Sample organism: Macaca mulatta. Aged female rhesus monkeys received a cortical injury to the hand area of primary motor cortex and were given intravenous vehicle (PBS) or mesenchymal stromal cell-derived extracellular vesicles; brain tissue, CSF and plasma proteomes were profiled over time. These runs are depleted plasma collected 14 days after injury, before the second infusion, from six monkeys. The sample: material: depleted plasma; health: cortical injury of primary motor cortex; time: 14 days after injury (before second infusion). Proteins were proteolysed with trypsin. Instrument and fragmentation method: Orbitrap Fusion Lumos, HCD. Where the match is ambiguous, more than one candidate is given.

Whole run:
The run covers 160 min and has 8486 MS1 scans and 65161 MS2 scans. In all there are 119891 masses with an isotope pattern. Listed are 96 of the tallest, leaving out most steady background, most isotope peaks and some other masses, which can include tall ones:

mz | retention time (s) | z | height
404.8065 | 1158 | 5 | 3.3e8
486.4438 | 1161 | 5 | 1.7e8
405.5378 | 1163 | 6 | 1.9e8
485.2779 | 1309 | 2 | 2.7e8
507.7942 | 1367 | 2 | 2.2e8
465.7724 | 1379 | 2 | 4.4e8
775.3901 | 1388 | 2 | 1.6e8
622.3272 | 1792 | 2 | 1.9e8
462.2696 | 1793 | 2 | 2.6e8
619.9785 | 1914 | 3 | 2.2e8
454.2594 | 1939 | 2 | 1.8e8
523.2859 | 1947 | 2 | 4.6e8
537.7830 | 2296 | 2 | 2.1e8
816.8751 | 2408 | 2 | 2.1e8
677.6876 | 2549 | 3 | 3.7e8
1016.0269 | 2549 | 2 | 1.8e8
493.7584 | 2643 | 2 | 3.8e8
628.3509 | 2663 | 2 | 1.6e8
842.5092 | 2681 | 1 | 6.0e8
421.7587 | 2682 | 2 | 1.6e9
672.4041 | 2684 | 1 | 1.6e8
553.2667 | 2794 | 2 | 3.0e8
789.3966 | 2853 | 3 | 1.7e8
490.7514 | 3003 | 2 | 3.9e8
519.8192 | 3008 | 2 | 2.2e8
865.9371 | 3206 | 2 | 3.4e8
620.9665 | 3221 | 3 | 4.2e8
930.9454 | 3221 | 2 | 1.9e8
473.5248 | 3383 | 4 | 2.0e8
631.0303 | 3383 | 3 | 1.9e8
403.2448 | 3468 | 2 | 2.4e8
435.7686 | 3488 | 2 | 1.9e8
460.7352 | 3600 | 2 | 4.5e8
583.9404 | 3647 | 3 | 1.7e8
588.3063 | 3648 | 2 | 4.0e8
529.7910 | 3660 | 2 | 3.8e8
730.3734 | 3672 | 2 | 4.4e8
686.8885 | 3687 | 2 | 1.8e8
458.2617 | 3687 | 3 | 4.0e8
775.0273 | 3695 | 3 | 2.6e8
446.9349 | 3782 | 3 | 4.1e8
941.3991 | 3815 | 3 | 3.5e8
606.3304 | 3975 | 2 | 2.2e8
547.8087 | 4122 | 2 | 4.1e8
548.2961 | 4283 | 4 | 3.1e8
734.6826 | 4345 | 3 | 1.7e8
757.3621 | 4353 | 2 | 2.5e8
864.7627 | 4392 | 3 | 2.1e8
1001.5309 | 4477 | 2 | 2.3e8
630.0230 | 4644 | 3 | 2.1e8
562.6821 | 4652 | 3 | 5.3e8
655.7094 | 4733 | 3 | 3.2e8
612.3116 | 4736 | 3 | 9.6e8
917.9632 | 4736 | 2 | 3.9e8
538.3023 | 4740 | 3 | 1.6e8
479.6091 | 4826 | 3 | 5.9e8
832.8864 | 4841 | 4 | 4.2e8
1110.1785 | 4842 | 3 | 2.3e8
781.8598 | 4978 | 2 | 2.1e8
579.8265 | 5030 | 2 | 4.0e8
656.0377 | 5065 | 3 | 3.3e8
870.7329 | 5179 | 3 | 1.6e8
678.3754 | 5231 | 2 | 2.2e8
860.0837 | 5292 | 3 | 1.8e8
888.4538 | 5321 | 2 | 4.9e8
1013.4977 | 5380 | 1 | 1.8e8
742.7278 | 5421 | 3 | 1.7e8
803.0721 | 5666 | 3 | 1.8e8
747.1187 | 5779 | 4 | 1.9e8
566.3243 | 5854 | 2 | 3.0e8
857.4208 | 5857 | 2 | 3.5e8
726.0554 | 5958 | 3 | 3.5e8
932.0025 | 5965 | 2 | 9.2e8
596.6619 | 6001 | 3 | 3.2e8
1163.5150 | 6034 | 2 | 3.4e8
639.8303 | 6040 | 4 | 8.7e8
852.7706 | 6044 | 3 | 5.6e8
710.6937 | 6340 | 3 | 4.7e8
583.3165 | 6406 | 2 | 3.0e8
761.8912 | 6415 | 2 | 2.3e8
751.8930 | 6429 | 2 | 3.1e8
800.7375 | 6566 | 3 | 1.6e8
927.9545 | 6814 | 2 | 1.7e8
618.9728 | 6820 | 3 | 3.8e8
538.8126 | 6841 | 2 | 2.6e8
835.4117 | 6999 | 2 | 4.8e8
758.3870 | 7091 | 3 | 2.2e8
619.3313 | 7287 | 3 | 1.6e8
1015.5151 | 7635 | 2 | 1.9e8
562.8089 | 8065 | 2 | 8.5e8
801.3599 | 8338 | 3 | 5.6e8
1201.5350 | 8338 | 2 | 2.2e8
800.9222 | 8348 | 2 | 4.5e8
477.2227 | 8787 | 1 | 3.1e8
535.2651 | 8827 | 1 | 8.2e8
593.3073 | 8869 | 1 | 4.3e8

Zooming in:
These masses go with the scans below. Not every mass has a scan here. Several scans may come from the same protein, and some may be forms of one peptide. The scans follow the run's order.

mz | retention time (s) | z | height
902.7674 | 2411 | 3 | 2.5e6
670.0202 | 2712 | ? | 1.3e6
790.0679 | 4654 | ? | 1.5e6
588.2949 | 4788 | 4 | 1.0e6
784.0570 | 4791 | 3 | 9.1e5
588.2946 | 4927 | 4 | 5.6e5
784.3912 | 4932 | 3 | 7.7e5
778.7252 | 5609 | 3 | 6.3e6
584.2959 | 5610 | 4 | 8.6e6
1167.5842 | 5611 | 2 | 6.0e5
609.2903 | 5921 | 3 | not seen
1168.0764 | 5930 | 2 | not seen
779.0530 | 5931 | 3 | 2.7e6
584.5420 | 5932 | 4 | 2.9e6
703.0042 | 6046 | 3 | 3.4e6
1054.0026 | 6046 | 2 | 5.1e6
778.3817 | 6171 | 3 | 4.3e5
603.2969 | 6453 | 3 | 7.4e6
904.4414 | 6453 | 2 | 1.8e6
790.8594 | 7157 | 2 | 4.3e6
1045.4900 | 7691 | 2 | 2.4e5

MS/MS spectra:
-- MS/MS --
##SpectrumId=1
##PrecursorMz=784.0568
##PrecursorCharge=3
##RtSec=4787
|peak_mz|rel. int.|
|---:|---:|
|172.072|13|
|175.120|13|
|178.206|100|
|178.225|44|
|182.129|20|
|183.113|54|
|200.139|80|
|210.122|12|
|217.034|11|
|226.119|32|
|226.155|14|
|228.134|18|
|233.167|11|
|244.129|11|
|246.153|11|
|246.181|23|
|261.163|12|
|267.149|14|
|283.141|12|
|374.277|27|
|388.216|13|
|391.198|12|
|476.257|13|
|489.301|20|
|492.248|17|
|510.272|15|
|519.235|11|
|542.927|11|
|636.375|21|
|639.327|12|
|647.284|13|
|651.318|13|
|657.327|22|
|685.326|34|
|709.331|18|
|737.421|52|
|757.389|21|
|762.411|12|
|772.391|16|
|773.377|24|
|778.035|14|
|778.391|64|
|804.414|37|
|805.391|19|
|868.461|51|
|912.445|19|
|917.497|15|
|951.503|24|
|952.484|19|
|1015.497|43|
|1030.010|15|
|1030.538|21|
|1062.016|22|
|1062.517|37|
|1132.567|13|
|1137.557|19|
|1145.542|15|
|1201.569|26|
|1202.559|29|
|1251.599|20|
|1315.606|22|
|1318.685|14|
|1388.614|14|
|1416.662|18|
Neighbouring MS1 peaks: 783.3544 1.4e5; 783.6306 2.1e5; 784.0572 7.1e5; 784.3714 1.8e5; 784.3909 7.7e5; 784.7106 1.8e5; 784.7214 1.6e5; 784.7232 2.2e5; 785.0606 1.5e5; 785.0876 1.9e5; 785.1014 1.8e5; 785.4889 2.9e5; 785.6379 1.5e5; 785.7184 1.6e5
Top hit: QVGNKFFLTNGEM(ox)MTFDKVK
Posterior probability: 0.95
Also possible: QVGNKFFLTNGEMM(ox)TFDKVK (0.05)
Protein: Mannose-binding protein C (MBL2, A0A1D5R122)
Fragment matches, assuming the first:
200.139	a2
778.391	precursor-NH3^3
737.421	y6
868.461	y7
1015.497	y8
1062.517	y18^2 isotope
374.277	y3
1201.569	y10
951.503	y8-CH4SO
246.181	y2
1062.016	y18^2
1315.606	y11
636.375	y5
489.301	y4
1251.599	y11-CH4SO
1137.557	y10-CH4SO
912.445	y15^2
1416.662	y12
228.134	b2
492.248	internal TFDK
917.497	b8-NH3
510.272	b5-NH3
267.149	b3-H2O
172.072	internal GN
210.122	b2-H2O
391.198	internal FDK
244.129	internal DK

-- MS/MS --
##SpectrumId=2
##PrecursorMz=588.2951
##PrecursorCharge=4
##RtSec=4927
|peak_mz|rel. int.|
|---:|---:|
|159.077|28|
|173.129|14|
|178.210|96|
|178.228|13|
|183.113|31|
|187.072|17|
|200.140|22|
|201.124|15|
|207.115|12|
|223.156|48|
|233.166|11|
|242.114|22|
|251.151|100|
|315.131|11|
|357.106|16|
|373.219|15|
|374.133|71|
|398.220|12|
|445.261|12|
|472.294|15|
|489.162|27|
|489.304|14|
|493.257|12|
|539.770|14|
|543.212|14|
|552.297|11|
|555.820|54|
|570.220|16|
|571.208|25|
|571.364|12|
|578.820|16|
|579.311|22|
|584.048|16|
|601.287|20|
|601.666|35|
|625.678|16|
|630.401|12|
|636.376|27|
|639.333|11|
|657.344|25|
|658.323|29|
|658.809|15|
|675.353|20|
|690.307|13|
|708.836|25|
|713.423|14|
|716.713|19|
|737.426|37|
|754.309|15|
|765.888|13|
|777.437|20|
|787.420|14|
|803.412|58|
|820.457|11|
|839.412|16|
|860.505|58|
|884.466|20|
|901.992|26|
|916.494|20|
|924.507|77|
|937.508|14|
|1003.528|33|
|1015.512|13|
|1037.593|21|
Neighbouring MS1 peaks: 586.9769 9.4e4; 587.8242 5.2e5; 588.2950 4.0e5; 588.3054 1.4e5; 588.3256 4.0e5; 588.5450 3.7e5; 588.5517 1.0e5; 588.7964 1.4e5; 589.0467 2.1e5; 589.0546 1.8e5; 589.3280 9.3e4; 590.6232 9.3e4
Same neutral mass as scan 1, in a different charge state, but 2 min later. A modification may sit on another residue here, which would move the fragments between the two sites. The peaks in common include scan 1's y4, y5, y6 and y8.
Top hit: QVGNKFFLTNGEMM(ox)TFDKVK
Posterior probability: 0.85
Also possible: QVGNKFFLTNGEM(ox)MTFDKVK (0.05)
Protein: Mannose-binding protein C (MBL2, A0A1D5R122)
Fragment matches, assuming the first:
803.412	b7-H2O
737.426	y6
658.323	y11^2
636.376	y5
657.344	b6-NH3
708.836	y12^2
200.140	a2
884.466	y7
601.287	y10^2
916.494	b8-H2O
584.048	precursor-NH3^4
489.304	y4
1015.512	y8

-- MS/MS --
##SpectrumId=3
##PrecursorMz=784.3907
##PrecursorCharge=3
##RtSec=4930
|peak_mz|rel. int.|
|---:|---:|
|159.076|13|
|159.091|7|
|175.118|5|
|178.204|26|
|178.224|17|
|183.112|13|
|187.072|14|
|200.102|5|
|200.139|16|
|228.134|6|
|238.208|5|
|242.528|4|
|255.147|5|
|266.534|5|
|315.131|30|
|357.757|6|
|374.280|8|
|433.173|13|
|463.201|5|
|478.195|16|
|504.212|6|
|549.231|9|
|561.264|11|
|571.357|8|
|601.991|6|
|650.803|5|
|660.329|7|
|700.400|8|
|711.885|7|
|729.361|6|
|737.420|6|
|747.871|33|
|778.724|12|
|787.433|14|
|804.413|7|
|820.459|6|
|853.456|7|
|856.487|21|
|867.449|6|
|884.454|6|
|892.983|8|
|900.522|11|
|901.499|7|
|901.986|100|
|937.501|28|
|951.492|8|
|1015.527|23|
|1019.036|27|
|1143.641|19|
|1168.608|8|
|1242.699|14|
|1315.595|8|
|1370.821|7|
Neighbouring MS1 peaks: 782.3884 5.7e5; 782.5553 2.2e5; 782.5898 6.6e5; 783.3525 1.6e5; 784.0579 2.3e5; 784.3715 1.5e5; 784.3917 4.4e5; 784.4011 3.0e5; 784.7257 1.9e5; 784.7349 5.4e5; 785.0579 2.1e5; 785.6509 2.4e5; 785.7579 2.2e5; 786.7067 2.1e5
Top hit: QVGNKFFLTNGEMM(ox)TFDKVK picked at isotope +1
Posterior probability: 0.75
Also possible: QVGNKFFLTNGEM(ox)MTFDKVK picked at isotope +1 (0.05)
Protein: Mannose-binding protein C (MBL2, A0A1D5R122), if the peptide is right
Fragment matches, assuming the first:
200.139	a2
951.492	y8-CH4SO
374.280	y3
1315.595	y11
884.454	y7
228.134	b2
820.459	y7-CH4SO
737.420	y6
255.147	b5-H2O^2

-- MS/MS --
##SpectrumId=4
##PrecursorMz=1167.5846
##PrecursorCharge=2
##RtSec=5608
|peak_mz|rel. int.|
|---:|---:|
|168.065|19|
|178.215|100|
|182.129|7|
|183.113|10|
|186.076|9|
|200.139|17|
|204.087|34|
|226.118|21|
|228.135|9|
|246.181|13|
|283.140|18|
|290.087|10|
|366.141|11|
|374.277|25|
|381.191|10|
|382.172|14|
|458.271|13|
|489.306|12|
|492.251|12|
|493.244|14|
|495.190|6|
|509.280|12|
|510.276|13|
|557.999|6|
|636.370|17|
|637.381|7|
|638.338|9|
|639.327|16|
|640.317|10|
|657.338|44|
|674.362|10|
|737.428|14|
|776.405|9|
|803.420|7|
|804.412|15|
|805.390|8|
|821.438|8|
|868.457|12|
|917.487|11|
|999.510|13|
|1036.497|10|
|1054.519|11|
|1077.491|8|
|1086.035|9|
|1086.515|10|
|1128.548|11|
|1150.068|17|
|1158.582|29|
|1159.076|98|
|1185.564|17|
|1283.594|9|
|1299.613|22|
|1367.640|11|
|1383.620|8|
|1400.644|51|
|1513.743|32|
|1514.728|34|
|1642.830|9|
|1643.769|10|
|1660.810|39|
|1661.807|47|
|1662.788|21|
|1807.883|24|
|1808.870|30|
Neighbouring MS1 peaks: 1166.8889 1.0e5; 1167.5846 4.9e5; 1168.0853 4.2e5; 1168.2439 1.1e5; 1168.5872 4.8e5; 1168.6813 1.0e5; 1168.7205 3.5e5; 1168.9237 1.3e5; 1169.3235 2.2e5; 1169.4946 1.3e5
Relative to scan 1, this peptide measures about 15.99 Da lighter. The peaks in common include that scan's b2, y2, y3, y4, y5, y6 and y7. Shifted by that mass: that scan's y8 to 999.510, y10 to 1185.564, y11 to 1299.613, y12 to 1400.644.
Top hit: QVGNKFFLTNGEMMTFDKVK
Posterior probability: 0.99
Also possible: none in contention
Protein: Mannose-binding protein C (MBL2, A0A1D5R122)
Fragment matches:
1159.076	precursor-NH3^2
1400.644	y12
1661.807	y14 isotope
657.338	b6-NH3
1660.810	y14
1513.743	y13
1158.582	precursor-H2O^2
374.277	y3
1807.883	y15
1299.613	y11
1185.564	y10
200.139	a2
636.370	y5
804.412	b7-NH3
382.172	b4-NH3
737.428	y6
246.181	y2
510.276	b5-NH3
999.510	y8
868.457	y7
489.306	y4
509.280	b5-H2O
1128.548	y9
917.487	b8-NH3
1643.769	y14-NH3
674.362	b6
381.191	b4-H2O
1036.497	b18-NH3^2
1086.035	b19-NH3^2
228.135	b2
1383.620	y12-NH3
821.438	b7
803.420	b7-H2O
495.190	internal MTFD

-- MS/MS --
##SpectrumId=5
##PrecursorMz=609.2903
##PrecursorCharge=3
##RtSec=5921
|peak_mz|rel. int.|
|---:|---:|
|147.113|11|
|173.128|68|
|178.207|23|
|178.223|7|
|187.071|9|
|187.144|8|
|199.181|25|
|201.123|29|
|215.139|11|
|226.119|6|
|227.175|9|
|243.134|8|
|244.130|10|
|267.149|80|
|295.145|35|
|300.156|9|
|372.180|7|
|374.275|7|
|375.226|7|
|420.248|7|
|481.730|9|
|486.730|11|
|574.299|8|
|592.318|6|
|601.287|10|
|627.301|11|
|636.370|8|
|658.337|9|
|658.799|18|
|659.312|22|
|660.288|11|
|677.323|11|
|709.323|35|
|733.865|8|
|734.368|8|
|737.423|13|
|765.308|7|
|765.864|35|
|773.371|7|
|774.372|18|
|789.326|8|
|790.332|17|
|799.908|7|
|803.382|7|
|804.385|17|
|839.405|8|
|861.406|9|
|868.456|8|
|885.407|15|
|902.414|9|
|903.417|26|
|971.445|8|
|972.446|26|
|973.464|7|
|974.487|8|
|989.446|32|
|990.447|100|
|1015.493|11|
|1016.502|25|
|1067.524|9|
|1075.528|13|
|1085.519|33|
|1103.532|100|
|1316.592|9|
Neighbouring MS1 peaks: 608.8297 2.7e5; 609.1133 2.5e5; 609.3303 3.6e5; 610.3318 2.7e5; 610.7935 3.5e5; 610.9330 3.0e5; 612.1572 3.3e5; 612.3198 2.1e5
Top hit: FFLTN(deam)GEM(ox)MTFDKVK picked at isotope +1
Posterior probability: 0.85
Also possible: none in contention
Protein: Mannose-binding protein C (MBL2, A0A1D5R122)
Fragment matches:
267.149	a2
295.145	b2
709.323	y12^2
765.864	y13^2
1016.502	y8 isotope
658.799	y11^2
790.332	b13^2
737.423	y6
1015.493	y8
147.113	y1
677.323	y12-CH4SO^2
601.287	y10^2
1316.592	y11
636.370	y5
839.405	y14^2
868.456	y7
734.368	y13-CH4SO^2 isotope
733.865	y13-CH4SO^2
374.275	y3

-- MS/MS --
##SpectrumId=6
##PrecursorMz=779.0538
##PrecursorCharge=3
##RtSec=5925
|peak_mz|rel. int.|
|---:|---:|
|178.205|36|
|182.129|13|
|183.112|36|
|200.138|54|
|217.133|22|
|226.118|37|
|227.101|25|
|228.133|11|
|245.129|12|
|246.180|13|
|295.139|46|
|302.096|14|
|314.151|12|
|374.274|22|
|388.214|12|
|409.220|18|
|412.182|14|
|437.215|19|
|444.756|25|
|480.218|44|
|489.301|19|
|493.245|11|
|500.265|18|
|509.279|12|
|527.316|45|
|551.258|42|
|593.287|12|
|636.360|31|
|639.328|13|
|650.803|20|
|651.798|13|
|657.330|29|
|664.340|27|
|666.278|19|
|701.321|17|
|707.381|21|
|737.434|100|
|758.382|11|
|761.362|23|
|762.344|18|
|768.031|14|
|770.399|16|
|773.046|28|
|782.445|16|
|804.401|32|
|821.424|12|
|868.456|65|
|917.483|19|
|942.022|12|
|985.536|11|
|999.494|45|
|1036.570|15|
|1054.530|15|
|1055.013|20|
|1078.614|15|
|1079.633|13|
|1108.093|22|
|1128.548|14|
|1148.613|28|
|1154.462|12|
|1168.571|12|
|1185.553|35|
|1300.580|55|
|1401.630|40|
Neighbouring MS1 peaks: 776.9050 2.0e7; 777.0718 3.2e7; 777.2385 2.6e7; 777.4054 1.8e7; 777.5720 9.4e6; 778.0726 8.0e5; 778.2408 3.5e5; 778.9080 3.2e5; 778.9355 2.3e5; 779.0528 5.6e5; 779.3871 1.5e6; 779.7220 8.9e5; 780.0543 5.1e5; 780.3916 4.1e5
Compared with scan 4, the neutral mass is about 0.98 Da heavier. The peaks in common include scan 4's y2, y3, y4, y5, y7, y8, y9 and y10. Moved by the same mass: that scan's y11 to 1300.580, y12 to 1401.630.
Top hit: QVGNKFFLTN(deam)GEMMTFDKVK
Posterior probability: 0.99
Also possible: none in contention
Protein: Mannose-binding protein C (MBL2, A0A1D5R122)
Fragment matches:
868.456	y7
1300.580	y11
200.138	a2
999.494	y8
1401.630	y12
1185.553	y10
804.401	b7-NH3
636.360	y5
657.330	b6-NH3
773.046	precursor-H2O^3
374.274	y3
650.803	y11^2
489.301	y4
917.483	b8-NH3
701.321	y12^2
302.096	internal N(deam)GE
1128.548	y9
246.180	y2
821.424	b7
509.279	b5-H2O
593.287	y10^2
228.133	b2

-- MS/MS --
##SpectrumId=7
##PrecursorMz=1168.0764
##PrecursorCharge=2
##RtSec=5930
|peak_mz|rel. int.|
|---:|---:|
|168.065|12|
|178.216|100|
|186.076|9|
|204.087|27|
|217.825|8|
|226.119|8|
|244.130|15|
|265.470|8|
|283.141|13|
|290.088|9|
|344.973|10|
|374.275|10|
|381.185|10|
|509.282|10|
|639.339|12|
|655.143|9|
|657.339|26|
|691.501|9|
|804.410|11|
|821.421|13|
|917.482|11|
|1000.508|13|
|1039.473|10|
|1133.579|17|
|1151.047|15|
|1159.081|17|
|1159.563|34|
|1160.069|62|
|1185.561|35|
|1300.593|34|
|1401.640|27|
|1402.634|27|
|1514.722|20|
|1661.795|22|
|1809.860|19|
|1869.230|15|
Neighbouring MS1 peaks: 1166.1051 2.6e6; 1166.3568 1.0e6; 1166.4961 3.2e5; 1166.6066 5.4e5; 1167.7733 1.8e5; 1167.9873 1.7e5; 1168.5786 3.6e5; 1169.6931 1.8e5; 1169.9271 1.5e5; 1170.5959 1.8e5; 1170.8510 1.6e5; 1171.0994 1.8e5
Same neutral mass as scan 6, at another charge and at about the same time. Shared peaks include scan 6's b7, y3, y10, y11 and y12.
Top hit: QVGNKFFLTN(deam)GEMMTFDKVK
Posterior probability: 0.90
Also possible: none in contention
Protein: Mannose-binding protein C (MBL2, A0A1D5R122)
Fragment matches:
1160.069	precursor-NH3^2 isotope
1185.561	y10
1159.563	precursor-NH3^2
1300.593	y11
1402.634	y12 isotope
1401.640	y12
657.339	b6-NH3
1661.795	y14
1514.722	y13
1159.081	precursor-H2O^2
244.130	internal DK
821.421	b7
804.410	b7-NH3
917.482	b8-NH3
381.185	b4-H2O
509.282	b5-H2O
374.275	y3

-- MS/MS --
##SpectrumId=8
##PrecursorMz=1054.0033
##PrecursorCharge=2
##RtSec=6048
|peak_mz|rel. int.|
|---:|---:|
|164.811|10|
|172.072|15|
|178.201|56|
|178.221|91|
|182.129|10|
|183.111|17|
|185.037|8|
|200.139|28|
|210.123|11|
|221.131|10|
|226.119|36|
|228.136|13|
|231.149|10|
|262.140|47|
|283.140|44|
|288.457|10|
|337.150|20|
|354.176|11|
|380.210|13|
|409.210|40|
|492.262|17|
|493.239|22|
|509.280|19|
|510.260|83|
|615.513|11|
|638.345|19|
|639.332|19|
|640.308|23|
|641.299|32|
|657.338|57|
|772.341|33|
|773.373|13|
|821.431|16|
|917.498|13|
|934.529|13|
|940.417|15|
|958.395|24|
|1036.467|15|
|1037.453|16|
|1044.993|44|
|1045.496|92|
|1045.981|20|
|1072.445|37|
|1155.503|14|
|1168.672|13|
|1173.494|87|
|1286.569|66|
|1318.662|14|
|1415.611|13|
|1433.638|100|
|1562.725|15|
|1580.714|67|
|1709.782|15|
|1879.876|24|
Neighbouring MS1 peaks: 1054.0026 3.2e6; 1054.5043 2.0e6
Relative to scan 4, the neutral mass is about 227.16 Da lighter. The peaks in common include scan 4's b2 and b7. Shifted by that mass: that scan's y4 to 262.140 (y2 here), y5 to 409.210 (y3 here), y6 to 510.260 (y4 here), y7 to 641.299 (y5 here), y8 to 772.341 (y6 here).
Top hit: QVGNKFFLTNGEMMTFDK
Posterior probability: 0.99
Also possible: none in contention
Protein: Mannose-binding protein C (MBL2, A0A1D5R122)
Fragment matches:
1433.638	y12
1045.496	precursor-NH3^2
1173.494	y10
510.260	y4
1580.714	y13
1286.569	y11
657.338	b6-NH3
262.140	y2
1044.993	precursor-H2O^2
409.210	y3
1072.445	y9
772.341	y6
641.299	y5
200.139	a2
1879.876	y16
958.395	y8
493.239	y4-NH3
509.280	b5-H2O
821.431	b7
172.072	internal GN
1562.725	y13-H2O
1318.662	b12-NH3
1155.503	y10-H2O
917.498	b8-NH3
228.136	b2
934.529	b8
1415.611	y12-H2O
210.123	b2-H2O

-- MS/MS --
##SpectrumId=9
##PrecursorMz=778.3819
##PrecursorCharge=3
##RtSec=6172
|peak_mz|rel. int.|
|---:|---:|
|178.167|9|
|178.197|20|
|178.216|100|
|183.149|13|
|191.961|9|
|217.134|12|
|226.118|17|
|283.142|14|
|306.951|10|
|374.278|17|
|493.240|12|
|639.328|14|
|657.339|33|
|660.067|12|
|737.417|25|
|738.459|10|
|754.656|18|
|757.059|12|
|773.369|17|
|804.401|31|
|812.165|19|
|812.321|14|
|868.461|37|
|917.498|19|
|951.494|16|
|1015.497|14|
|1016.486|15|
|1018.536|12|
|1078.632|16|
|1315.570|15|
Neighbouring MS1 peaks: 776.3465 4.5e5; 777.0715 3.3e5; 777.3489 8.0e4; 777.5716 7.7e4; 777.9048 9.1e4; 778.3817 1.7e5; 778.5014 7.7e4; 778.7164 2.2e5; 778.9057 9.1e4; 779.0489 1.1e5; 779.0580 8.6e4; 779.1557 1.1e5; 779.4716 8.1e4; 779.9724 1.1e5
Compared with scan 1, the neutral mass is about 17.02 Da lighter. The peaks in common include that scan's y3, y6, y7 and y8.
Top hit: (pyro)-QVGNKFFLTNGEM(ox)MTFDKVK
Posterior probability: 0.50
Also possible: (pyro)-QVGNKFFLTNGEMM(ox)TFDKVK (0.35)
Protein: Mannose-binding protein C (MBL2, A0A1D5R122)
Fragment matches, assuming the first:
868.461	y7
657.339	b6
804.401	b7
737.417	y6
917.498	b8
374.278	y3
951.494	y8-CH4SO
639.328	b6-H2O
1015.497	y8
1018.536	b9
493.240	b5-NH3

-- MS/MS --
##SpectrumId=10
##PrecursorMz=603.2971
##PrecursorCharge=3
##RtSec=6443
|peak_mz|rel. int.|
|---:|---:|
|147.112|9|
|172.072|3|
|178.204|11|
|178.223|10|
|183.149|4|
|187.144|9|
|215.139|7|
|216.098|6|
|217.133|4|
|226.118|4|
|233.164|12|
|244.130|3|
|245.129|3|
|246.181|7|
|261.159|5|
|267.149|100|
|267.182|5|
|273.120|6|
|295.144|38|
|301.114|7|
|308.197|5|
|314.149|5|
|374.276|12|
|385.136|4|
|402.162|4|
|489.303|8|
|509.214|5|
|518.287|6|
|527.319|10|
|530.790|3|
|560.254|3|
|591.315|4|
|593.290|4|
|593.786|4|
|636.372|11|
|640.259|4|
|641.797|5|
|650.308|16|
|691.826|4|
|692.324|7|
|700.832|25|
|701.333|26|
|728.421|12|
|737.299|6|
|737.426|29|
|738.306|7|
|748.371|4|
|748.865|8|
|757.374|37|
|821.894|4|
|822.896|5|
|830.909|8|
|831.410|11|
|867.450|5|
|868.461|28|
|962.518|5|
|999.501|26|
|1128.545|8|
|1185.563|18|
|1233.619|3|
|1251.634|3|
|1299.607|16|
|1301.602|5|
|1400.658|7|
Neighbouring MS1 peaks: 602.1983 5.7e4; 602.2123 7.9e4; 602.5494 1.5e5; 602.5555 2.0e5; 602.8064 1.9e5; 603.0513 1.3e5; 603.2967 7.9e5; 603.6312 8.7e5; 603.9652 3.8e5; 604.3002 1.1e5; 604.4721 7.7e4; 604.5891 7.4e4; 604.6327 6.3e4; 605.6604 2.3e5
Compared with scan 4, this peptide measures about 526.29 Da lighter. Recurring here: scan 4's y5, y6, y7, y8, y9, y10, y11 and y12. Shifted by that mass: scan 4's b7 to 295.144 (b2 here).
Top hit: FFLTNGEMMTFDKVK
Posterior probability: 0.99
Also possible: none in contention
Protein: Mannose-binding protein C (MBL2, A0A1D5R122)
Fragment matches:
267.149	a2
295.144	b2
757.374	y13^2
737.426	y6
868.461	y7
701.333	y12^2 isotope
999.501	y8
700.832	y12^2
1185.563	y10
1299.607	y11
650.308	y11^2
374.276	y3
233.164	internal FL-CO
636.372	y5
831.410	y14^2 isotope
147.112	y1
187.144	internal LT-CO
748.865	y13-NH3^2
1128.545	y9
489.303	y4
830.909	y14^2
215.139	internal LT
692.324	y12-NH3^2
246.181	y2
1400.658	y12
301.114	internal NGE
216.098	internal TN
273.120	internal TNG
641.797	y11-NH3^2
261.159	internal FL
593.786	y10^2 isotope
691.826	y12-H2O^2
748.371	y13-H2O^2
402.162	internal TNGE
593.290	y10^2
244.130	internal DK
172.072	internal NG

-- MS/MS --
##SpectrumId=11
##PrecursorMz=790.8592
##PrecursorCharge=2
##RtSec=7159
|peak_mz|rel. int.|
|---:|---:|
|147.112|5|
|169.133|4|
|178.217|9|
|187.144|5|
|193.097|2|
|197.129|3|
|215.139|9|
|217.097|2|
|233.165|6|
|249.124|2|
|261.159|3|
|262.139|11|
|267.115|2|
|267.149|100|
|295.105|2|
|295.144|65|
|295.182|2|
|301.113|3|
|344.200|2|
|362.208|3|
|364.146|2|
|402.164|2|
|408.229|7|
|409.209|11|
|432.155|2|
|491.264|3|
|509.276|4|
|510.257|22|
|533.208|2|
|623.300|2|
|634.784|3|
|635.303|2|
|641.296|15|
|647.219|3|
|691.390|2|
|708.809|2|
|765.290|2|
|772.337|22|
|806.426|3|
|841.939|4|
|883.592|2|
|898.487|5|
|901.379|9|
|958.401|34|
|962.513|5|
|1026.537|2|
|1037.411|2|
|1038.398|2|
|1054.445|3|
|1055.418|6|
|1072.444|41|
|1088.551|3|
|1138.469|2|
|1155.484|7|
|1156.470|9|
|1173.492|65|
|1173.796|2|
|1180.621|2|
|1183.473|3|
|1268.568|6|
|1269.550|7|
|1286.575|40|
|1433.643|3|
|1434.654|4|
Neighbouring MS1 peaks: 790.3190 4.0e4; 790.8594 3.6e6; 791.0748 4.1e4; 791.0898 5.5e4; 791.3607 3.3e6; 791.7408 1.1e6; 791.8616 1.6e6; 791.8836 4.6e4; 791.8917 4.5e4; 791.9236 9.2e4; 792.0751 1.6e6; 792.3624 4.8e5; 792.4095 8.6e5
Against scan 10, this peptide measures about 227.17 Da lighter. Recurring here: that scan's b2 and y1. Shifted by that mass: that scan's y4 to 262.139 (y2 here), y5 to 409.209 (y3 here), y6 to 510.257 (y4 here), y7 to 641.296 (y5 here), y8 to 772.337 (y6 here).
Top hit: FFLTNGEMMTFDK
Posterior probability: 0.99
Also possible: none in contention
Protein: Mannose-binding protein C (MBL2, A0A1D5R122)
Fragment matches:
267.149	a2
295.144	b2
1173.492	y10
1072.444	y9
1286.575	y11
958.401	y8
510.257	y4
772.337	y6
641.296	y5
409.209	y3
262.139	y2
1156.470	y10-NH3
215.139	internal LT
901.379	y7
1269.550	y11-NH3
408.229	b3
1155.484	b10-NH3
233.165	internal FL-CO
1055.418	y9-NH3
1268.568	y11-H2O
187.144	internal LT-CO
147.112	y1
1434.654	y12 isotope
509.276	b4
362.208	internal FLT
301.113	internal NGE
261.159	internal FL
197.129	internal LT-H2O
634.784	y11-H2O^2
491.264	b4-H2O
1433.643	y12
1054.445	b9-NH3
708.809	y12-NH3^2
432.155	internal NGEM
344.200	internal FLT-H2O
249.124	internal TF
402.164	internal TNGE

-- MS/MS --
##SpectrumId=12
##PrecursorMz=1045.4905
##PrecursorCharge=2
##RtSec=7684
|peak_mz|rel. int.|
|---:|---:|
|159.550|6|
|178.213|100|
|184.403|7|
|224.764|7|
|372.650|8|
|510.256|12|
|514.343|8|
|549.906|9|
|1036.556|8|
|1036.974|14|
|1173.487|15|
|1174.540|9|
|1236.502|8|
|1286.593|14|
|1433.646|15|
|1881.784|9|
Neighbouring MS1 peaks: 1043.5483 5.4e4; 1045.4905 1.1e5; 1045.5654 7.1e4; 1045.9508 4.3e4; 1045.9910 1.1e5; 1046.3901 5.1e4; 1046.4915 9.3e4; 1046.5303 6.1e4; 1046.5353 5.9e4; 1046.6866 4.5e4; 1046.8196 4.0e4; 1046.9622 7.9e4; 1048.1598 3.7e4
Relative to scan 8, the neutral mass is about 17.03 Da lighter. Shared peaks include scan 8's y4, y10, y11 and y12.
Top hit: (pyro)-QVGNKFFLTNGEMMTFDK
Posterior probability: 0.60
Also possible: none in contention
Protein: Mannose-binding protein C (MBL2, A0A1D5R122), if the peptide is right
Fragment matches:
1433.646	y12
1173.487	y10
1286.593	y11
1036.974	precursor-NH3^2
510.256	y4

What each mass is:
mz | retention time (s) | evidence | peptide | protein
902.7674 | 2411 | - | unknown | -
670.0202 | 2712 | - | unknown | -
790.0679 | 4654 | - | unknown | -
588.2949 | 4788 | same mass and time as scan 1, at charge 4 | QVGNKFFLTNGEM(ox)MTFDKVK (site uncertain) | MBL2
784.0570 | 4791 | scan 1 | QVGNKFFLTNGEM(ox)MTFDKVK (site uncertain) | MBL2
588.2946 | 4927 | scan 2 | QVGNKFFLTNGEMM(ox)TFDKVK (site uncertain) | MBL2
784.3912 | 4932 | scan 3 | QVGNKFFLTNGEMM(ox)TFDKVK picked at isotope +1 (uncertain) | MBL2, if the peptide is right
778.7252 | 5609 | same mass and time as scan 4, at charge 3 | QVGNKFFLTNGEMMTFDKVK | MBL2
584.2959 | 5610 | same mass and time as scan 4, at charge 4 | QVGNKFFLTNGEMMTFDKVK | MBL2
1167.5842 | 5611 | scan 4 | QVGNKFFLTNGEMMTFDKVK | MBL2
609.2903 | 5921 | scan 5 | FFLTN(deam)GEM(ox)MTFDKVK picked at isotope +1 | MBL2
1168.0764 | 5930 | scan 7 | QVGNKFFLTN(deam)GEMMTFDKVK | MBL2
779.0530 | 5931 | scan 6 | QVGNKFFLTN(deam)GEMMTFDKVK | MBL2
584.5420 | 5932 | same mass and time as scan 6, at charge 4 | QVGNKFFLTN(deam)GEMMTFDKVK | MBL2
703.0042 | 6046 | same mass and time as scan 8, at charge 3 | QVGNKFFLTNGEMMTFDK | MBL2
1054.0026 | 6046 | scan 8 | QVGNKFFLTNGEMMTFDK | MBL2
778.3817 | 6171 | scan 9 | (pyro)-QVGNKFFLTNGEM(ox)MTFDKVK (site uncertain) | MBL2
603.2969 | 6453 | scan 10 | FFLTNGEMMTFDKVK | MBL2
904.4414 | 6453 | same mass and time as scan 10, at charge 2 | FFLTNGEMMTFDKVK | MBL2
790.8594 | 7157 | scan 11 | FFLTNGEMMTFDK | MBL2
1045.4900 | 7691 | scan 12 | (pyro)-QVGNKFFLTNGEMMTFDK (uncertain) | MBL2, if the peptide is right

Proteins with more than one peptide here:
- Scans 1, 2, 4, 5, 6, 7, 8, 9, 10 and 11: 4 peptides of Mannose-binding protein C (MBL2, A0A1D5R122). These scans cover residues 140-159 of its 255 residues. Scans 3 and 12 may belong here too.